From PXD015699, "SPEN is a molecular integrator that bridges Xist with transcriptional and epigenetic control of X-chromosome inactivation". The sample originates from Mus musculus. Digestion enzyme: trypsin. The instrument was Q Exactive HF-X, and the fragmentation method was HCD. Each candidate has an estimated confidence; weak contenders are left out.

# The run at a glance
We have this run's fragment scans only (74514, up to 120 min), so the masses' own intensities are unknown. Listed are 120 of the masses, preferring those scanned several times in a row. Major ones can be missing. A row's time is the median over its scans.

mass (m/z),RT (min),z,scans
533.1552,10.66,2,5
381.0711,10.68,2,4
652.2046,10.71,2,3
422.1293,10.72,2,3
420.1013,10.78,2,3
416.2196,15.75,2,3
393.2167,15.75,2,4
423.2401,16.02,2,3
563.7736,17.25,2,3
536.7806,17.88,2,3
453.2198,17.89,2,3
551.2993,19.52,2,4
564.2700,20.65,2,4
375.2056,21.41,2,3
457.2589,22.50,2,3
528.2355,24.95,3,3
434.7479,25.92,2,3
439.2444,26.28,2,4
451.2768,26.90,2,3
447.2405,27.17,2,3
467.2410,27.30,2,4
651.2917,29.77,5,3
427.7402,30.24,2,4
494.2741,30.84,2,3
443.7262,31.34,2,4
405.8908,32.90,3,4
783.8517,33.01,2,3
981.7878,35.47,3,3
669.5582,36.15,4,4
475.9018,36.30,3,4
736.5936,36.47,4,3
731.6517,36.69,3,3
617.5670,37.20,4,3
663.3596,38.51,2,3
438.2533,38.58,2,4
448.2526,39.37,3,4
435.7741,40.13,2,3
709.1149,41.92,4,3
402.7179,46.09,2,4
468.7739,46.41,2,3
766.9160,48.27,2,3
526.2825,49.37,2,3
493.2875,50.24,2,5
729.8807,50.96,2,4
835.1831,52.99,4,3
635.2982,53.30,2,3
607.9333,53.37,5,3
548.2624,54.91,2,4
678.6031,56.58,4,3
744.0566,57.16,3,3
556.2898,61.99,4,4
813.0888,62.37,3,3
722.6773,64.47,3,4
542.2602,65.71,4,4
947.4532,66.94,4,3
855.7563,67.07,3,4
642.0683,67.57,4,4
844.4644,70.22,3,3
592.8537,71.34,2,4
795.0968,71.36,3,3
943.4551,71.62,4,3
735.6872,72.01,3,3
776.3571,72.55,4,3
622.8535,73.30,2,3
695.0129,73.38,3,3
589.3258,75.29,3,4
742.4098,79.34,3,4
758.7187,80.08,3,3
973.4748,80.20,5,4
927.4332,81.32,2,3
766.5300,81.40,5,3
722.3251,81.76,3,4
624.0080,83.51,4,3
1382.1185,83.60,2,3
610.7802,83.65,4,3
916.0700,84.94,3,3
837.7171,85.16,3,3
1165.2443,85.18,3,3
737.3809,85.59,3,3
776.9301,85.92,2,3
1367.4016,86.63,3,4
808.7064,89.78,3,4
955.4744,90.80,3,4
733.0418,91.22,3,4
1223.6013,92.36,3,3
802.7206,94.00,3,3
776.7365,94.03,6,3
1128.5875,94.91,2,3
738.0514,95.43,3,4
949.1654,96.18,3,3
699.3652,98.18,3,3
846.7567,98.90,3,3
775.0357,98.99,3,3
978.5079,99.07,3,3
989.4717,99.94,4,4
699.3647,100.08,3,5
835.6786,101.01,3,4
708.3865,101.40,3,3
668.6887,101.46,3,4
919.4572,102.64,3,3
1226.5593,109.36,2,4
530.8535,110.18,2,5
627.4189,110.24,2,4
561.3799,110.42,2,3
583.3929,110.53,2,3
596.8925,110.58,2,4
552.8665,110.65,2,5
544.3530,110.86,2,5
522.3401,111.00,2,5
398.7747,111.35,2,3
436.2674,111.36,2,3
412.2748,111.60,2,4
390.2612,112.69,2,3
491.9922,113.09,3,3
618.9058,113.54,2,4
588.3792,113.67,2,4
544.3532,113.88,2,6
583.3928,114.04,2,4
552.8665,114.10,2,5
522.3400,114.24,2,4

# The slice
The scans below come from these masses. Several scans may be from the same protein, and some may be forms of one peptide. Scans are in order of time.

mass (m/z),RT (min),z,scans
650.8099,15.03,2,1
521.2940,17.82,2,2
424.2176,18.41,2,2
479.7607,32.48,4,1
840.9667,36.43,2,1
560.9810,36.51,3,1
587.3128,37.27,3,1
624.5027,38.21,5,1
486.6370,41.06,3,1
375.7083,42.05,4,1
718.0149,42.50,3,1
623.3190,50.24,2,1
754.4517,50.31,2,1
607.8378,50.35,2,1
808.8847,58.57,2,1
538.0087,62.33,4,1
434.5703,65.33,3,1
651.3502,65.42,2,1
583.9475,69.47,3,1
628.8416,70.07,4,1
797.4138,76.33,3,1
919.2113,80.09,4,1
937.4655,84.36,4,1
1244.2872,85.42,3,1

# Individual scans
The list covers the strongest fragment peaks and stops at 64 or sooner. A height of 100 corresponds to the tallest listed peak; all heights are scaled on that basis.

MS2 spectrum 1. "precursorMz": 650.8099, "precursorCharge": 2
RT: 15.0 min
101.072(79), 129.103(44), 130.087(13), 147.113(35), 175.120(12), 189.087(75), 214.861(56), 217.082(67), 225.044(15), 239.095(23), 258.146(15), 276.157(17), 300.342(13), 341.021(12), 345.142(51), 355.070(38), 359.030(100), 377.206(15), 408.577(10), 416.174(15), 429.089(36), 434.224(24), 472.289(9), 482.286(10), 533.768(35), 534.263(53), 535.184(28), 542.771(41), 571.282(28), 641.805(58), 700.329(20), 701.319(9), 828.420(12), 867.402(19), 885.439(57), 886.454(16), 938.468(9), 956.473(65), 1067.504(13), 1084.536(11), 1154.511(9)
Top hit: SEQAGKEHGTEK 99%
Protein: Integrator complex subunit 13 (IntS13, Q8QZV7)
Peak assignments: imm(Q) (101.07) | y(1)-H2O (129.10) | y(1)-NH3 (130.09) | y(1) (147.11) | a(2) (189.09) | b(2) (217.08) | y(2)-H2O (258.15) | y(2) (276.16) | b(3) (345.14) | y(3) (377.21) | b(4) (416.17) | y(4) (434.22) | y(10)-H2O 2+ (533.77) | y(10)-NH3 2+ (534.26) | y(10) 2+ (542.77) | y(5) (571.28) | precursor-H2O 2+ (641.81) | y(6) (700.33) | y(7) (828.42) | b(8) (867.40) | y(8) (885.44) | y(9)-H2O (938.47) | y(9) (956.47) | y(10)-NH3 (1067.50) | y(10) (1084.54) | b(11) (1154.51)

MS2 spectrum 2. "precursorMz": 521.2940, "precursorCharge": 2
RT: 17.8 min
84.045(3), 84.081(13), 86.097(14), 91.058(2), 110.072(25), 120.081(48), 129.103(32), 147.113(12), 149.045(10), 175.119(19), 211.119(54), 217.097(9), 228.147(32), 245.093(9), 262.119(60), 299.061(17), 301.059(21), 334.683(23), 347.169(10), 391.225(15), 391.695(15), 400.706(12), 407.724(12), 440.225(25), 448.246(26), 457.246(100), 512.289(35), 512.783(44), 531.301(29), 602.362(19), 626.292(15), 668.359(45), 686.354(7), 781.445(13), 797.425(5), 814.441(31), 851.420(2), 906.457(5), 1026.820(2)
Top hit: ARPDADRLK 98%
Protein: Integrator complex subunit 13 (IntS13, Q8QZV7)
Peak assignments: imm(K-NH3) (84.08) | imm(L/I) (86.10) | y(1)-H2O (129.10) | y(1) (147.11) | b(2)-NH3 (211.12) | b(2) (228.15) | b(7) 2+ (391.70) | y(7) 2+ (407.72) | b(4) (440.23) | b(8) 2+ (448.25) | precursor-H2O 2+ (512.29) | precursor-NH3 2+ (512.78) | y(5) (602.36) | b(6) (626.29) | y(7)-NH3 (797.43) | y(7) (814.44)

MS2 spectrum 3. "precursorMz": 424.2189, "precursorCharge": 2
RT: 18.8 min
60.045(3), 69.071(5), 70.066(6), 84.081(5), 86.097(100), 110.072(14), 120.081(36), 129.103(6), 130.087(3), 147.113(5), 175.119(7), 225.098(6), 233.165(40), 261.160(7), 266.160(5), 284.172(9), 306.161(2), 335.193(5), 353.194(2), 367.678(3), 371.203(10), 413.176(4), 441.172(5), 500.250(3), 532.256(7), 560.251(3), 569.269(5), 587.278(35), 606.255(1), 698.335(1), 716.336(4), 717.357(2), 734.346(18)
Top hit: IFSESHK 99%
Protein: Integrator complex subunit 13 (IntS13, Q8QZV7)
Peak assignments: imm(S) (60.05) | imm(K-NH3) (84.08) | imm(L/I) (86.10) | imm(H) (110.07) | imm(F) (120.08) | y(1)-H2O (129.10) | y(1)-NH3 (130.09) | y(1) (147.11) | int. SH (225.10) | a(2) (233.17) | b(2) (261.16) | y(2)-H2O (266.16) | y(2) (284.17) | y(3)-H2O (353.19) | y(6) 2+ (367.68) | y(3) (371.20) | int. SESH (441.17) | y(4) (500.25) | y(5)-H2O (569.27) | y(5) (587.28) | y(6)-H2O (716.34) | y(6) (734.35)

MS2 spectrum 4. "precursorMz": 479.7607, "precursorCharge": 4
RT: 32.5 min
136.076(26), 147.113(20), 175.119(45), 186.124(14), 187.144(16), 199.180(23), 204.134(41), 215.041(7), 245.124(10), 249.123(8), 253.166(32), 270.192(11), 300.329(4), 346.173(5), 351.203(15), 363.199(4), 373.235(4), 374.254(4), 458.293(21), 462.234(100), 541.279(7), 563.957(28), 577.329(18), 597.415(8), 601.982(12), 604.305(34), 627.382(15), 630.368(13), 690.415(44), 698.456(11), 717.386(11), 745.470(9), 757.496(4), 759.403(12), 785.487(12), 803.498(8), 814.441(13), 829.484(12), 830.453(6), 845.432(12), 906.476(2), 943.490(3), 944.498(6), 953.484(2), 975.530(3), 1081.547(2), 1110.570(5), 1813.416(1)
Top hit: LLGDEEKRPFVEEAKR 90%
Protein: Transcription factor SOX-15 (Sox15, P43267)
Peak assignments: y(1) (175.12) | a(2) (199.18) | y(3) (374.25) | y(14) 3+ (563.96) | y(10) 2+ (630.37) | y(12) 2+ (759.40) | y(14) 2+ (845.43) | y(8) (975.53)

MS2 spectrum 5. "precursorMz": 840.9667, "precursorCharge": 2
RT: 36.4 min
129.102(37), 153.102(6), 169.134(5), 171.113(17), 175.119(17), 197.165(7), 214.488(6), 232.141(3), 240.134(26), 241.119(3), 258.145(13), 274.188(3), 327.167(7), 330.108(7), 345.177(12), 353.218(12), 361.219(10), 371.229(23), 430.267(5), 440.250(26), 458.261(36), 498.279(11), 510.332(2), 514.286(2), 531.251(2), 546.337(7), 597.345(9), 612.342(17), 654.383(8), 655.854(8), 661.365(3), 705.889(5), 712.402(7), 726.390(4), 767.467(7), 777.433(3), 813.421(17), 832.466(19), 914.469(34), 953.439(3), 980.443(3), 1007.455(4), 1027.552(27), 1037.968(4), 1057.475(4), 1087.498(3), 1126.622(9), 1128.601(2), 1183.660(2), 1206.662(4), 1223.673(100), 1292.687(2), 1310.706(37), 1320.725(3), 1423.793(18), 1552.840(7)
Top hit: KELSPVLTSEVHSVR 99%
Protein: Integrator complex subunit 13 (IntS13, Q8QZV7)
Peak assignments: y(1) (175.12) | b(2)-H2O (240.13) | b(2)-NH3 (241.12) | b(2) (258.15) | y(2) (274.19) | b(3)-H2O (353.22) | y(3) (361.22) | b(3) (371.23) | a(4) (430.27) | b(4)-H2O (440.25) | b(4) (458.26) | y(4) (498.28) | y(5) (597.35) | y(11) 2+ (612.34) | b(6) (654.38) | y(12) 2+ (655.85) | y(13) 2+ (712.40) | y(6) (726.39) | b(7) (767.47) | y(7) (813.42) | y(8) (914.47) | y(9) (1027.55) | y(10) (1126.62) | b(11) (1183.66) | y(11) (1223.67) | y(12)-H2O (1292.69) | y(12) (1310.71) | b(12) (1320.73) | y(13) (1423.79) | y(14) (1552.84)

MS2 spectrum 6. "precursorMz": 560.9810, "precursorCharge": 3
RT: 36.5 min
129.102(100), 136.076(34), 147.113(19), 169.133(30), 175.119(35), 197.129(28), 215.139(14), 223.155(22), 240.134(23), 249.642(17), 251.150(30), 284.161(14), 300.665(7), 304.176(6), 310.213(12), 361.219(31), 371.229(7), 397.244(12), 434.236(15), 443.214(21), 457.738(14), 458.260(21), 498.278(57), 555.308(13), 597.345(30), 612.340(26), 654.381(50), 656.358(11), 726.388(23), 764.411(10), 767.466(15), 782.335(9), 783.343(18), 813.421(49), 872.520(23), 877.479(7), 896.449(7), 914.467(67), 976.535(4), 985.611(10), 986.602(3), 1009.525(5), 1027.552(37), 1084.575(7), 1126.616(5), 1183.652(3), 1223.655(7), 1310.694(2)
Same neutral mass as scan 5, in a different charge state and at about the same time. Recurring here: scan 5's y(5), y(6), y(7), y(8), y(9), y(10), y(11) 2+ and y(12).
Top hit: KELSPVLTSEVHSVR 99%
Protein: Integrator complex subunit 13 (IntS13, Q8QZV7)
Peak assignments: int. PV-CO (169.13) | y(1) (175.12) | int. PV (197.13) | int. LT (215.14) | b(2)-H2O (240.13) | y(4) 2+ (249.64) | int. SPV (284.16) | int. PVL (310.21) | y(3) (361.22) | b(3) (371.23) | int. LSPV (397.24) | y(8) 2+ (457.74) | b(4) (458.26) | y(4) (498.28) | b(5) (555.31) | y(5) (597.35) | y(11) 2+ (612.34) | b(6) (654.38) | y(6) (726.39) | b(7) (767.47) | y(7) (813.42) | y(8)-H2O (896.45) | y(8) (914.47) | y(9) (1027.55) | y(10) (1126.62) | b(11) (1183.65) | y(12) (1310.69)

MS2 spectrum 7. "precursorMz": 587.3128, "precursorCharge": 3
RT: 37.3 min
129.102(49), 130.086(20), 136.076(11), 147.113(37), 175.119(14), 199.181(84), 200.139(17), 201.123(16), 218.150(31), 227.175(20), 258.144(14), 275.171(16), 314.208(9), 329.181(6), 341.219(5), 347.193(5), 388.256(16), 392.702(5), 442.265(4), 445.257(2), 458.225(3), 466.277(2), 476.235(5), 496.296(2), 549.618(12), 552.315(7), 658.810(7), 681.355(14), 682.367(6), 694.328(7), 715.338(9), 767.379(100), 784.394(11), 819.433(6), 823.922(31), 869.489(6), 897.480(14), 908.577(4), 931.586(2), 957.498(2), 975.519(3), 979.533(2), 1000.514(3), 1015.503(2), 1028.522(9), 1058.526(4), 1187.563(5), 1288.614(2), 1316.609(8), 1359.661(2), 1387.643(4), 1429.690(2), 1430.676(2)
Against scan 4, this peptide measures about 156.10 Da lighter. Moved by the same mass, divided by the ion's charge: that scan's y(3) to 218.15 (y(2) here), y(8) to 819.43 (y(7) here), y(10) 2+ to 552.32 (y(9) 2+ here), y(12) 2+ to 681.36 (y(11) 2+ here), y(14) 2+ to 767.38 (y(13) 2+ here).
Top hit: LLGDEEKRPFVEEAK 99%
Protein: Transcription factor SOX-15 (Sox15, P43267)
Peak assignments: y(1)-H2O (129.10) | y(1)-NH3 (130.09) | y(1) (147.11) | a(2) (199.18) | y(2)-H2O (200.14) | y(2)-NH3 (201.12) | y(2) (218.15) | b(2) (227.18) | int. EK (258.14) | y(3)-H2O (329.18) | y(3) (347.19) | y(4)-H2O (458.23) | y(4) (476.24) | y(14) 3+ (549.62) | y(9) 2+ (552.32) | y(11) 2+ (681.36) | y(13) 2+ (767.38) | y(7) (819.43) | y(14) 2+ (823.92) | y(8) (975.52)

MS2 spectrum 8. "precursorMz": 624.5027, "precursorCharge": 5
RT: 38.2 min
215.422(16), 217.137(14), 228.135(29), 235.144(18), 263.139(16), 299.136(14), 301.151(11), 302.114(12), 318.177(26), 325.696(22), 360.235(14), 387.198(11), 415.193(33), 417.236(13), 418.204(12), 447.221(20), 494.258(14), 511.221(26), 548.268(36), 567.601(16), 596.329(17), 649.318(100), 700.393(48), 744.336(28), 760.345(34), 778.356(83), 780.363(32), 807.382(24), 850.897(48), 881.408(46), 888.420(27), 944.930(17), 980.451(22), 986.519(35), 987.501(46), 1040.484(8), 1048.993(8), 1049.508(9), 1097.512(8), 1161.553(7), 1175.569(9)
Top hit: LNSVNNRAELYQHLKEENGMETTENGK 60%
Protein: a variant or close relative of Integrator complex subunit 13 (IntS13, Q8QZV7), if the peptide is right
Peak assignments: b(2) (228.14) | y(3)-NH3 (301.15) | y(3) (318.18) | int. NSVN (415.19) | y(4) (447.22) | y(5) (548.27) | y(6) (649.32) | y(7)-H2O (760.35) | y(7) (778.36)

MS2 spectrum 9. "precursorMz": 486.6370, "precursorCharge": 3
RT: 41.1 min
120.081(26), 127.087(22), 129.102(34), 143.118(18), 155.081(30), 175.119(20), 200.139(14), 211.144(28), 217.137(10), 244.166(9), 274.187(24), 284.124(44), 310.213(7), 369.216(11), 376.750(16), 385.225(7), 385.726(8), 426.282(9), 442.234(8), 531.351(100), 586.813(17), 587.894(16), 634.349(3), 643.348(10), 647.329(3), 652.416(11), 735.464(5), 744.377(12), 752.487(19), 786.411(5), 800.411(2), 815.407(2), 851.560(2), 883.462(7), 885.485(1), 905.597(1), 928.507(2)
Top hit: GPELPLVPVKRPR 99%
Protein: U5 small nuclear ribonucleoprotein 40 kDa protein (Snrnp40, Q6PE01)
Peak assignments: a(2) (127.09) | b(2) (155.08) | y(1) (175.12) | int. LP (211.14) | b(3) (284.12) | int. PLV (310.21) | y(6) 2+ (376.75) | y(7) 2+ (426.28) | y(9) 2+ (531.35) | y(10) 2+ (587.89) | y(11) 2+ (652.42) | y(6)-NH3 (735.46) | y(6) (752.49) | y(7) (851.56)

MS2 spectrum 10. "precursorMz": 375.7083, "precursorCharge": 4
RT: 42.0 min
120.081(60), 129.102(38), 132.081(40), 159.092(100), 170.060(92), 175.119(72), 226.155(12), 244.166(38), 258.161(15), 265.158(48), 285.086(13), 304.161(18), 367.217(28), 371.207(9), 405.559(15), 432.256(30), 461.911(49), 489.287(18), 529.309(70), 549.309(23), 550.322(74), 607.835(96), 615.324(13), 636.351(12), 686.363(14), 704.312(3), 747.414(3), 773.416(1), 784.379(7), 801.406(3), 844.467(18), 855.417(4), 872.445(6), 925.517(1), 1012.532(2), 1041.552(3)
Top hit: VWDVRPFAPKER 99%
Protein: U5 small nuclear ribonucleoprotein 40 kDa protein (Snrnp40, Q6PE01)
Peak assignments: imm(F) (120.08) | imm(W) (159.09) | y(1) (175.12) | int. PK (226.16) | a(2) (258.16) | y(4) 2+ (265.16) | y(2) (304.16) | y(9) 3+ (367.22) | precursor-H2O 4+ (371.21) | y(10) 3+ (405.56) | y(3) (432.26) | y(4) (529.31) | y(9) 2+ (550.32) | y(10) 2+ (607.84) | y(6) (747.41) | y(7) (844.47)

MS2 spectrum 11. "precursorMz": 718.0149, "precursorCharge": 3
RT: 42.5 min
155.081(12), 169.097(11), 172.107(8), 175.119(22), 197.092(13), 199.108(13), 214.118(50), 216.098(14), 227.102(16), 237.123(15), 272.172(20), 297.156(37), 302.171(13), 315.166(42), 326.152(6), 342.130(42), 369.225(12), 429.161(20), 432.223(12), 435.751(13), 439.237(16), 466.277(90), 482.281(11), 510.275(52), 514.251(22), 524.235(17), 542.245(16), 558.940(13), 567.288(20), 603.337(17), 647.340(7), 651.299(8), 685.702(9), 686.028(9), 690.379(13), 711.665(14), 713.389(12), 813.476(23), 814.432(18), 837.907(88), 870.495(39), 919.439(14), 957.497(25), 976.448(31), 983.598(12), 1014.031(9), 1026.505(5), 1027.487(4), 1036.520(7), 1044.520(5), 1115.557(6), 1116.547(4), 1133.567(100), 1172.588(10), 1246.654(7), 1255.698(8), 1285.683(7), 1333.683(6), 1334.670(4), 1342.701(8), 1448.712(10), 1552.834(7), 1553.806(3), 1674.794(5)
Top hit: VNTYPEDSLPDEEKSSTIK 90%
Protein: Mitogen-activated protein kinase kinase kinase kinase 5 (Map4k5, Q8BPM2)
Peak assignments: b(2)-NH3 (197.09) | b(2) (214.12) | b(3)-H2O (297.16) | int. STI (302.17) | b(3) (315.17) | int. PED (342.13) | int. PEDS (429.16) | int. PEDSL (542.25) | y(10) 2+ (567.29) | y(15) 2+ (837.91) | y(16) 2+ (919.44) | y(9) (1036.52) | y(10)-H2O (1115.56) | y(10)-NH3 (1116.55) | y(10) (1133.57) | y(11) (1246.65) | y(12) (1333.68) | y(13) (1448.71) | y(15) (1674.79)

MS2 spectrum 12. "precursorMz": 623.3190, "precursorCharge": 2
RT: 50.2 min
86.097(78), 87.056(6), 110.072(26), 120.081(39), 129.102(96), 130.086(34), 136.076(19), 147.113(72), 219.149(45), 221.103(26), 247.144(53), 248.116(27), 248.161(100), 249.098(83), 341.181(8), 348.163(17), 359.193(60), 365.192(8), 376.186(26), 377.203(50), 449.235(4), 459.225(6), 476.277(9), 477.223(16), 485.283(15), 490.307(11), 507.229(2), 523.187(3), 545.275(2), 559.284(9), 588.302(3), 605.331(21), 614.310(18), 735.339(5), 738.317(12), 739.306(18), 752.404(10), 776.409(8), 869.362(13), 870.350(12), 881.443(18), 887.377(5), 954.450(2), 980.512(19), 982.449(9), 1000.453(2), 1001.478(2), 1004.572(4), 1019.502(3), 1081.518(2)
Top hit: QHVEFDMLVK 99%
Protein: Integrator complex subunit 13 (IntS13, Q8QZV7)
Peak assignments: imm(L/I) (86.10) | imm(H) (110.07) | imm(F) (120.08) | y(1)-H2O (129.10) | y(1)-NH3 (130.09) | y(1) (147.11) | b(2)-H2O (248.12) | b(2)-NH3 (249.10) | b(3)-NH3 (348.16) | b(3) (365.19) | int. VEF (376.19) | int. DMLV (459.23) | y(4) (490.31) | int. FDML (507.23) | int. EFDM (523.19) | y(9) 2+ (559.28) | y(5)-NH3 (588.30) | y(5) (605.33) | precursor-H2O 2+ (614.31) | b(6)-H2O (738.32) | b(6)-NH3 (739.31) | y(6) (752.40) | b(7)-H2O (869.36) | b(7)-NH3 (870.35) | y(7) (881.44) | b(7) (887.38) | y(8) (980.51) | b(8)-H2O (982.45) | b(8) (1000.45) | b(9)-H2O (1081.52)

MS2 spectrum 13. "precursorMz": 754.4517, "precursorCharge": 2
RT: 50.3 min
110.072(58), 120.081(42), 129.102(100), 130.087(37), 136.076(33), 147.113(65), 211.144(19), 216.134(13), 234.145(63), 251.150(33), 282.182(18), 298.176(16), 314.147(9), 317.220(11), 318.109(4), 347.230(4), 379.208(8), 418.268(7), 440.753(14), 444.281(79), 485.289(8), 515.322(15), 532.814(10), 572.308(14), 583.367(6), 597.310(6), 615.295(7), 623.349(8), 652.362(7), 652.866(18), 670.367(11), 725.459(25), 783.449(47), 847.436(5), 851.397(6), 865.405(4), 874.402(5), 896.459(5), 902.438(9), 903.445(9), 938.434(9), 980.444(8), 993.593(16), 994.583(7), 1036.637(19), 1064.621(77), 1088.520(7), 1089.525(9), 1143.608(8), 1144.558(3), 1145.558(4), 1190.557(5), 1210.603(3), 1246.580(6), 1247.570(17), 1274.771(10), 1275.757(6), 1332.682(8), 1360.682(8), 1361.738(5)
Top hit: NRTQGIIPLAPISK 99%
Protein: Integrator complex subunit 13 (IntS13, Q8QZV7)
Peak assignments: y(1)-H2O (129.10) | y(1)-NH3 (130.09) | y(1) (147.11) | int. IP (211.14) | y(2)-H2O (216.13) | y(2) (234.15) | int. PLA (282.18) | int. PIS (298.18) | y(3) (347.23) | b(8) 2+ (440.75) | y(4) (444.28) | y(5) (515.32) | b(10) 2+ (532.81) | b(6)-H2O (652.36) | b(6) (670.37) | y(7) (725.46) | b(7) (783.45) | b(9) (993.59) | b(10) (1064.62) | b(12) (1274.77)

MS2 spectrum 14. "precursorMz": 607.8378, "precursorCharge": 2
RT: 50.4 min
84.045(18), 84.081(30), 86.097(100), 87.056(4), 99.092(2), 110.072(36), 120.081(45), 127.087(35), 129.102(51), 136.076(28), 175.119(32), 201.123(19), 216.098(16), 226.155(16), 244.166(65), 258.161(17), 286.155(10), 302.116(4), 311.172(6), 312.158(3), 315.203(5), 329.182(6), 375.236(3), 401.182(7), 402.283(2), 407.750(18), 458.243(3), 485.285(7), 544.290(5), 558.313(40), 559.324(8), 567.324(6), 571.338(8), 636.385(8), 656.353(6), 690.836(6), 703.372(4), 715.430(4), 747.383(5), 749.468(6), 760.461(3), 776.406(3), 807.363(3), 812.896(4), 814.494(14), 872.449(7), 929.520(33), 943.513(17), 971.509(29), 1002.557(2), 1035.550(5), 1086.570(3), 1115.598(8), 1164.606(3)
Relative to scan 10, the neutral mass is about 285.14 Da lighter. Shifted by that mass, divided by the ion's charge: scan 10's y(4) to 244.17 (y(2) here), y(7) to 559.32 (y(5) here), y(9) 2+ to 407.75 (y(7) 2+ here).
Top hit: VWDVRPFAPK 99%
Protein: U5 small nuclear ribonucleoprotein 40 kDa protein (Snrnp40, Q6PE01)
Peak assignments: imm(K-NH3) (84.08) | imm(F) (120.08) | y(1)-H2O (129.10) | y(2)-H2O (226.16) | y(2) (244.17) | a(2) (258.16) | b(2) (286.16) | y(3) (315.20) | b(3) (401.18) | y(7) 2+ (407.75) | y(5) (559.32) | b(5) (656.35) | y(6) (715.43) | y(7) (814.49) | y(8) (929.52) | a(8) (943.51) | b(8) (971.51) | y(9) (1115.60)

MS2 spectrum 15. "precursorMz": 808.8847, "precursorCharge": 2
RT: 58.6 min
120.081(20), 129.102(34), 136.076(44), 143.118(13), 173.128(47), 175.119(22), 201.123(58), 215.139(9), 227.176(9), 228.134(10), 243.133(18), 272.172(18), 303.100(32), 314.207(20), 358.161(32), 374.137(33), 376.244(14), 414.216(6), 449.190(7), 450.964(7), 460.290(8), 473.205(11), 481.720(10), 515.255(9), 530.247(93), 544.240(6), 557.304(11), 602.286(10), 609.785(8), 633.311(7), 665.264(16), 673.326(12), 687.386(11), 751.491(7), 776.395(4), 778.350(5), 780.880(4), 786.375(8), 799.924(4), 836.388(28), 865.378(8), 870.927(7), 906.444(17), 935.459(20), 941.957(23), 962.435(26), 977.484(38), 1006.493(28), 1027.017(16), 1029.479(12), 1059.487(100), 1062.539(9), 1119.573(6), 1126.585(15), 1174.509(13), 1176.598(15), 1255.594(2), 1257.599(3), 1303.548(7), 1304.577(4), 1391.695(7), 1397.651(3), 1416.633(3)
Top hit: SILEDPPSISEGCGGR 99%
Protein: Integrator complex subunit 13 (IntS13, Q8QZV7)
Peak assignments: a(2) (173.13) | y(1) (175.12) | b(2) (201.12) | int. LE-CO (215.14) | int. IL (227.18) | int. LE (243.13) | b(3) (314.21) | int. LED (358.16) | y(5) (449.19) | y(10)-NH3 2+ (473.21) | y(10) 2+ (481.72) | y(11) 2+ (530.25) | y(7) (665.26) | y(8) (778.35) | y(9) (865.38) | y(10) (962.44) | y(11) (1059.49) | y(12) (1174.51) | y(13) (1303.55) | y(14) (1416.63)

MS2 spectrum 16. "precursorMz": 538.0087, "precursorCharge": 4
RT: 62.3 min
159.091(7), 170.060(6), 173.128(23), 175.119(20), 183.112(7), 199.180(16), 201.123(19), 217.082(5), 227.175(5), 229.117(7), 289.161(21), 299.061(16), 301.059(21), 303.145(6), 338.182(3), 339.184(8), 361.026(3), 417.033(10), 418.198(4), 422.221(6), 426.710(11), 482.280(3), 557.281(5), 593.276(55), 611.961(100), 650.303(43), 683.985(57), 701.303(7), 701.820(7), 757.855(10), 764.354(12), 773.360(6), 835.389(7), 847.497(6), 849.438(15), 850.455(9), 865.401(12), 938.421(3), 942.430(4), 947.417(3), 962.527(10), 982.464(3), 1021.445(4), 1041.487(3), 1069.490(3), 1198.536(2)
Top hit: VTDYRITDFGEFMRENR 99%
Protein: Integrator complex subunit 13 (IntS13, Q8QZV7)
Peak assignments: a(2) (173.13) | y(1) (175.12) | b(2)-H2O (183.11) | b(2) (201.12) | int. TD (217.08) | y(2) (289.16) | y(6) 2+ (426.71) | y(4)-NH3 (557.28) | y(9) 2+ (593.28) | y(14) 3+ (611.96) | y(15) 3+ (650.30) | y(16) 3+ (683.99) | y(12) 2+ (757.86) | y(6)-NH3 (835.39) | b(7) (849.44) | y(8)-NH3 (1021.45)

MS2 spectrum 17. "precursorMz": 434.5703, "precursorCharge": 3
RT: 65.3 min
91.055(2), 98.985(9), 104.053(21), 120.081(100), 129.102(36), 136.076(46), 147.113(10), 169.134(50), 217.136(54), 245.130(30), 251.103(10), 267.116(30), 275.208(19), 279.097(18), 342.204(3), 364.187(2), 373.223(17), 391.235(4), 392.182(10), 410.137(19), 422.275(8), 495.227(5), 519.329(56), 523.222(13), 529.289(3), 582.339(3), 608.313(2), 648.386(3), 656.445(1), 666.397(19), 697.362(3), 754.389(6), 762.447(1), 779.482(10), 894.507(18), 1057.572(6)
Top hit: IMYDIFPFKK 99%
Protein: Integrator complex subunit 13 (IntS13, Q8QZV7)
Peak assignments: imm(M) (104.05) | imm(F) (120.08) | y(1)-H2O (129.10) | imm(Y) (136.08) | y(1) (147.11) | a(2) (217.14) | b(2) (245.13) | int. YD-CO (251.10) | y(2) (275.21) | int. YD (279.10) | int. PFK (373.22) | int. YDI (392.18) | int. MYD (410.14) | y(3) (422.28) | a(4) (495.23) | y(4) (519.33) | b(4) (523.22) | y(8) 2+ (529.29) | y(5) (666.40) | y(6) (779.48) | y(7) (894.51) | y(8) (1057.57)

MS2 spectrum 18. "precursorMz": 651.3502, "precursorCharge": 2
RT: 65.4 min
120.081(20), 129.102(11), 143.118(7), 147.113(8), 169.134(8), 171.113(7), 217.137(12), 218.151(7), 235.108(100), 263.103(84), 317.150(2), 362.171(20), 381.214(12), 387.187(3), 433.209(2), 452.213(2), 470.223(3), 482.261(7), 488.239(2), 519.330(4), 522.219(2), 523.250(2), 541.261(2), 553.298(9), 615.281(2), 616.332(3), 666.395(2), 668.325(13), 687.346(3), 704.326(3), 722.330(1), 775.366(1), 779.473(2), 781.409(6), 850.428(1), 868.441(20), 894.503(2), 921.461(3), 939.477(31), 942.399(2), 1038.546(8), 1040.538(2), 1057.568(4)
The same neutral mass as scan 17, at another charge and at about the same time. Recurring here: scan 17's y(1), y(4), y(5), y(6), y(7) and y(8).
Top hit: IMYDIFPFKK 90%
Protein: Integrator complex subunit 13 (IntS13, Q8QZV7)
Peak assignments: imm(F) (120.08) | y(1)-H2O (129.10) | y(1) (147.11) | a(2) (217.14) | y(4) (519.33) | y(5) (666.40) | y(6) (779.47) | y(7) (894.50) | y(8)-NH3 (1040.54) | y(8) (1057.57)

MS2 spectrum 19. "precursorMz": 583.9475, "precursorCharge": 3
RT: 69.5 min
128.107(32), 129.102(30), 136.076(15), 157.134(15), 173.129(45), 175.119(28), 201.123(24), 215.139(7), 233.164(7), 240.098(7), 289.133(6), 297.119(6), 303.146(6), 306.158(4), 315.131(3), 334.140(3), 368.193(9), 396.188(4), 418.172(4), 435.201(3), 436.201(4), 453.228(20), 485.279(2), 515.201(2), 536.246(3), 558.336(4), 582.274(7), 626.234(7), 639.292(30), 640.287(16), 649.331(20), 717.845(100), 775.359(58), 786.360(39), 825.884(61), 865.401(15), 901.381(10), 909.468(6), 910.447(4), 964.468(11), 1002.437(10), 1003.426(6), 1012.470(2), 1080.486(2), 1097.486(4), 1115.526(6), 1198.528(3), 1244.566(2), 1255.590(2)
Top hit: VTDYRITDFGEFMR 99%
Protein: Integrator complex subunit 13 (IntS13, Q8QZV7)
Peak assignments: imm(Y) (136.08) | a(2) (173.13) | y(1) (175.12) | b(2) (201.12) | int. IT (215.14) | y(2)-NH3 (289.13) | y(2) (306.16) | int. FGE (334.14) | int. DYR (435.20) | y(3)-NH3 (436.20) | y(3) (453.23) | int. TDYR (536.25) | y(4) (582.27) | y(5) (639.29) | y(11) 2+ (717.85) | y(12) 2+ (775.36) | y(6) (786.36) | y(13) 2+ (825.88) | y(7) (901.38) | b(8) (964.47) | y(8) (1002.44) | y(9) (1115.53)

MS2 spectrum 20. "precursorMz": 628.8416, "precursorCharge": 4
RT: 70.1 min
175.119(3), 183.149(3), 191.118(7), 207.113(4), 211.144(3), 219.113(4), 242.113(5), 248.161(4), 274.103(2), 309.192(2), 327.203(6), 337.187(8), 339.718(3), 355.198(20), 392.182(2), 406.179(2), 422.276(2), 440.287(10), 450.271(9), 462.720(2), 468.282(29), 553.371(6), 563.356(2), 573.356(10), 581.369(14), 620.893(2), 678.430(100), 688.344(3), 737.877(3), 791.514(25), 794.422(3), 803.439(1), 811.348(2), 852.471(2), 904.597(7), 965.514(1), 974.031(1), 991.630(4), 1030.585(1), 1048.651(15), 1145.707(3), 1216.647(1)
Top hit: FASFIDKVQFLEQQNKVLETK 90%
Peak assignments: a(2) (191.12) | b(2) (219.11) | y(2) (248.16) | y(13)-NH3 2+ (794.42) | y(14) 2+ (852.47) | y(16)-NH3 2+ (965.51) | y(16) 2+ (974.03) | y(10) (1216.65)

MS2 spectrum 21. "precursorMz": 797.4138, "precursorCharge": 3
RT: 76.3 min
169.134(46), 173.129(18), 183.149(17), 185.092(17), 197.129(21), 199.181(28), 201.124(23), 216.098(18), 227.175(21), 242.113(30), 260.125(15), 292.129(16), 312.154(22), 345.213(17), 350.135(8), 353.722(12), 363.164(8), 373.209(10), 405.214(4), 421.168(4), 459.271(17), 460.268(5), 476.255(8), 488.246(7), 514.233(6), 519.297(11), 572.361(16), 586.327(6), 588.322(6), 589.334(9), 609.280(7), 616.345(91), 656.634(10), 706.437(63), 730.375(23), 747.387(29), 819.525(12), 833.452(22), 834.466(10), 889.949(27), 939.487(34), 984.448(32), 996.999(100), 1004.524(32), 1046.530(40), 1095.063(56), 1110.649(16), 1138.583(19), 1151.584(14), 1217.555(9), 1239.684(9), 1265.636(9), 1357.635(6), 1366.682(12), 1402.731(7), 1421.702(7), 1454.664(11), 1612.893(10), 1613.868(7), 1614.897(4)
Top hit: ISPVDVNSRPSSCLTNFLLNGR isolated at M+1 90%
Protein: Integrator complex subunit 13 (IntS13, Q8QZV7)
Peak assignments: a(2) (173.13) | b(2) (201.12) | int. PVD (312.15) | int. TNF (363.16) | y(4) (459.27) | b(9)-NH3 2+ (476.26) | y(5) (572.36) | y(20) 3+ (730.38) | y(7) (833.45) | y(16) 2+ (889.95) | y(17) 2+ (939.49) | y(18) 2+ (997.00) | y(19) 2+ (1046.53) | y(20) 2+ (1095.06) | y(21) 2+ (1138.58) | y(13) (1421.70)

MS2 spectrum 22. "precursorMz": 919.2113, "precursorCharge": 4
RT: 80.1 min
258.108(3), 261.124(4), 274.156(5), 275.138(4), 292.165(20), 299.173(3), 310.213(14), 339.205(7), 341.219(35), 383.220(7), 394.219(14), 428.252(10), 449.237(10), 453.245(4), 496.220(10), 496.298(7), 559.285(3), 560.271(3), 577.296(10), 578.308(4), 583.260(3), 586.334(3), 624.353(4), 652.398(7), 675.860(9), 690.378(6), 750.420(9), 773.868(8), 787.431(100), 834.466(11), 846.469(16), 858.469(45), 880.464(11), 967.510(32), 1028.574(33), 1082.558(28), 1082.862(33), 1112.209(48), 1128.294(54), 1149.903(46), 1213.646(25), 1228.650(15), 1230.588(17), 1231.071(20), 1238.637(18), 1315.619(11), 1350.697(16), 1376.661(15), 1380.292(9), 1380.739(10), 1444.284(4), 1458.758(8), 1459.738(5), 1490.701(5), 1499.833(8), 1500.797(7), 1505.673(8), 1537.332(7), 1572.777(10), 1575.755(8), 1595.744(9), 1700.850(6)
Top hit: NIISPPWDFRDFEVEKQNTEEAGLAPLQNSTK 90%
Protein: Cell division cycle protein 16 homolog (Cdc16, Q8R349)
Peak assignments: int. EAG (258.11) | int. PLQ (339.21) | b(3) (341.22) | y(7) 2+ (394.22) | b(4) (428.25) | y(4) (449.24) | int. PLQN (453.25) | int. PPWD (496.22) | y(5)-H2O (559.29) | y(5)-NH3 (560.27) | y(5) (577.30) | y(6) (690.38) | y(7) (787.43) | y(8) (858.47) | y(10) (1028.57) | y(28) 3+ (1082.86) | y(12) (1228.65) | y(14) (1458.76) | y(15) (1572.78) | y(16) (1700.85)
Further peaks fit a co-eluting peptide: KYPIVWQGLLALKNDTAAVQLHFVSGNNVLAHR (4+), giving b(2) (292.17) | y(4) (496.30) | y(9) (967.51) | y(11) (1213.65) | y(12) (1350.70)

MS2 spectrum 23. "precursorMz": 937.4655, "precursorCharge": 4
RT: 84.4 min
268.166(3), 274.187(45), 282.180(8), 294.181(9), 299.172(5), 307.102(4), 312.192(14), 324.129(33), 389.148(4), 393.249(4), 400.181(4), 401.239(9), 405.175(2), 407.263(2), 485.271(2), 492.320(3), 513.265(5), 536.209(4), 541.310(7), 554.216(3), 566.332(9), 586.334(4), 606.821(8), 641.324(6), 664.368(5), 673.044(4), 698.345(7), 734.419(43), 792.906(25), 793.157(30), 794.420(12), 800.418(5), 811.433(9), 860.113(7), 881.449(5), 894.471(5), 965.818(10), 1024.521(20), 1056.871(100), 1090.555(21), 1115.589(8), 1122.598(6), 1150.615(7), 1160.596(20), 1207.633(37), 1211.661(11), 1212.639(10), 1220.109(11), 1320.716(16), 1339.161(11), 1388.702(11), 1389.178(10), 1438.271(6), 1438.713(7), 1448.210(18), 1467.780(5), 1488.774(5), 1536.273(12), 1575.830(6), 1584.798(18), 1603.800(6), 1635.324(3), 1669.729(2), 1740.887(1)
Top hit: LQGELRPSFSPYLSPDSSTPYNTSLAGAPM[Oxidation]PVTHL 90%
Protein: Transcription factor SOX-15 (Sox15, P43267)
Peak assignments: b(3) (299.17) | y(5) (566.33) | b(11) 2+ (606.82) | y(8) (881.45) | b(10) (1115.59) | y(11) (1122.60) | b(11) (1212.64) | b(13) (1488.77) | b(14) (1575.83) | y(30) 2+ (1603.80)

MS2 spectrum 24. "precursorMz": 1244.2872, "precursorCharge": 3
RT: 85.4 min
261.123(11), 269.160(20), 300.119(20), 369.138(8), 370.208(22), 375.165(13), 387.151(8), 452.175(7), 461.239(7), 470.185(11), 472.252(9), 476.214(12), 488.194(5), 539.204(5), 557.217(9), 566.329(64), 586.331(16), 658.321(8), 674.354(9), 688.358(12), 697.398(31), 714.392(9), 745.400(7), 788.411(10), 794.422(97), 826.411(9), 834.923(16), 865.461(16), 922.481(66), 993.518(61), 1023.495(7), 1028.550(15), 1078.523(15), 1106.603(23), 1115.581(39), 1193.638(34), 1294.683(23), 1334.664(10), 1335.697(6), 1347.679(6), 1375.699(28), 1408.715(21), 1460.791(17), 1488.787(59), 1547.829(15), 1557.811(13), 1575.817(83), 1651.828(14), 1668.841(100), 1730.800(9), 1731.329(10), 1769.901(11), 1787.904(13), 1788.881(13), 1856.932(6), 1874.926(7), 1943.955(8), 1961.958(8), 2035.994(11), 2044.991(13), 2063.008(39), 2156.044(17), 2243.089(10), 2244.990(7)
Against scan 23, this peptide measures about 15.99 Da lighter. The peaks in common include that scan's b(10), b(13), b(14) and y(5). Shifted by that mass: that scan's y(8) to 865.46, y(11) to 1106.60.
Top hit: LQGELRPSFSPYLSPDSSTPYNTSLAGAPMPVTHL 99%
Protein: Transcription factor SOX-15 (Sox15, P43267)
Peak assignments: int. PY (261.12) | y(2) (269.16) | int. SPD (300.12) | y(3) (370.21) | int. PYN (375.17) | int. SPDS (387.15) | int. SPYL (461.24) | int. TPYN (476.21) | y(5) (566.33) | b(12) 2+ (688.36) | b(6) (697.40) | b(14) 2+ (788.41) | y(7) (794.42) | y(16)-NH3 2+ (826.41) | y(16) 2+ (834.92) | y(8) (865.46) | y(9) (922.48) | y(10) (993.52) | b(19)-NH3 2+ (1023.50) | b(9) (1028.55) | y(21) 2+ (1078.52) | y(11) (1106.60) | b(10) (1115.58) | y(12) (1193.64) | y(13) (1294.68) | b(12) (1375.70) | y(14) (1408.72) | a(13) (1460.79) | b(13) (1488.79) | a(14) (1547.83) | b(14)-H2O (1557.81) | b(14) (1575.82) | y(16)-NH3 (1651.83) | y(16) (1668.84) | y(17) (1769.90) | b(16) (1787.90) | y(18) (1856.93) | b(17) (1874.93) | y(19) (1943.96) | b(18) (1961.96) | b(19)-H2O (2044.99) | b(19) (2063.01) | y(21) (2156.04)

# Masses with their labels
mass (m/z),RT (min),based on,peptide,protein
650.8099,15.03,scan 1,SEQAGKEHGTEK,IntS13
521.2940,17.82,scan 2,ARPDADRLK,IntS13
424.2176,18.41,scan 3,IFSESHK,IntS13
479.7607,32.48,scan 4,LLGDEEKRPFVEEAKR,Sox15
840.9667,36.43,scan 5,KELSPVLTSEVHSVR,IntS13
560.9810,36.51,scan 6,KELSPVLTSEVHSVR,IntS13
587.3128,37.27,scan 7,LLGDEEKRPFVEEAK,Sox15
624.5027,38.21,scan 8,LNSVNNRAELYQHLKEENGMETTENGK (uncertain),"a variant or close relative of IntS13, if the peptide is right"
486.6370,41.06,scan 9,GPELPLVPVKRPR,Snrnp40
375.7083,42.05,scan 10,VWDVRPFAPKER,Snrnp40
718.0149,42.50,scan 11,VNTYPEDSLPDEEKSSTIK,Map4k5
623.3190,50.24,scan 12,QHVEFDMLVK,IntS13
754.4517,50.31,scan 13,NRTQGIIPLAPISK,IntS13
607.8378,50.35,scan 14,VWDVRPFAPK,Snrnp40
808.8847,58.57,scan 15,SILEDPPSISEGCGGR,IntS13
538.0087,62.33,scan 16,VTDYRITDFGEFMRENR,IntS13
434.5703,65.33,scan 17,IMYDIFPFKK,IntS13
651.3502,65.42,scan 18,IMYDIFPFKK,IntS13
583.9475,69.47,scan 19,VTDYRITDFGEFMR,IntS13
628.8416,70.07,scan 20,FASFIDKVQFLEQQNKVLETK,-
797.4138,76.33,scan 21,ISPVDVNSRPSSCLTNFLLNGR isolated at M+1,IntS13
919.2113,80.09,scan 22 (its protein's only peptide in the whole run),NIISPPWDFRDFEVEKQNTEEAGLAPLQNSTK,Cdc16 (rests on one peptide)
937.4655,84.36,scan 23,LQGELRPSFSPYLSPDSSTPYNTSLAGAPM[Oxidation]PVTHL,Sox15
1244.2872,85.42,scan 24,LQGELRPSFSPYLSPDSSTPYNTSLAGAPMPVTHL,Sox15

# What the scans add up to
- Scans 1, 2, 3, 5, 6, 12, 13, 15, 16, 17, 18, 19 and 21: 11 peptides of Integrator complex subunit 13 (IntS13, Q8QZV7). These scans cover residues 3-9, 26-49, 65-74, 224-238, 337-358, 394-426 and 584-604 of its 732 residues. Scan 8 may belong here too.
- Scans 4, 7, 23 and 24: 3 peptides of Transcription factor SOX-15 (Sox15, P43267). These scans cover residues 87-102 and 197-231 of its 231 residues.
- Scans 9, 10 and 14: 3 peptides of U5 small nuclear ribonucleoprotein 40 kDa protein (Snrnp40, Q6PE01). These scans cover residues 9-21 and 262-273 of its 358 residues.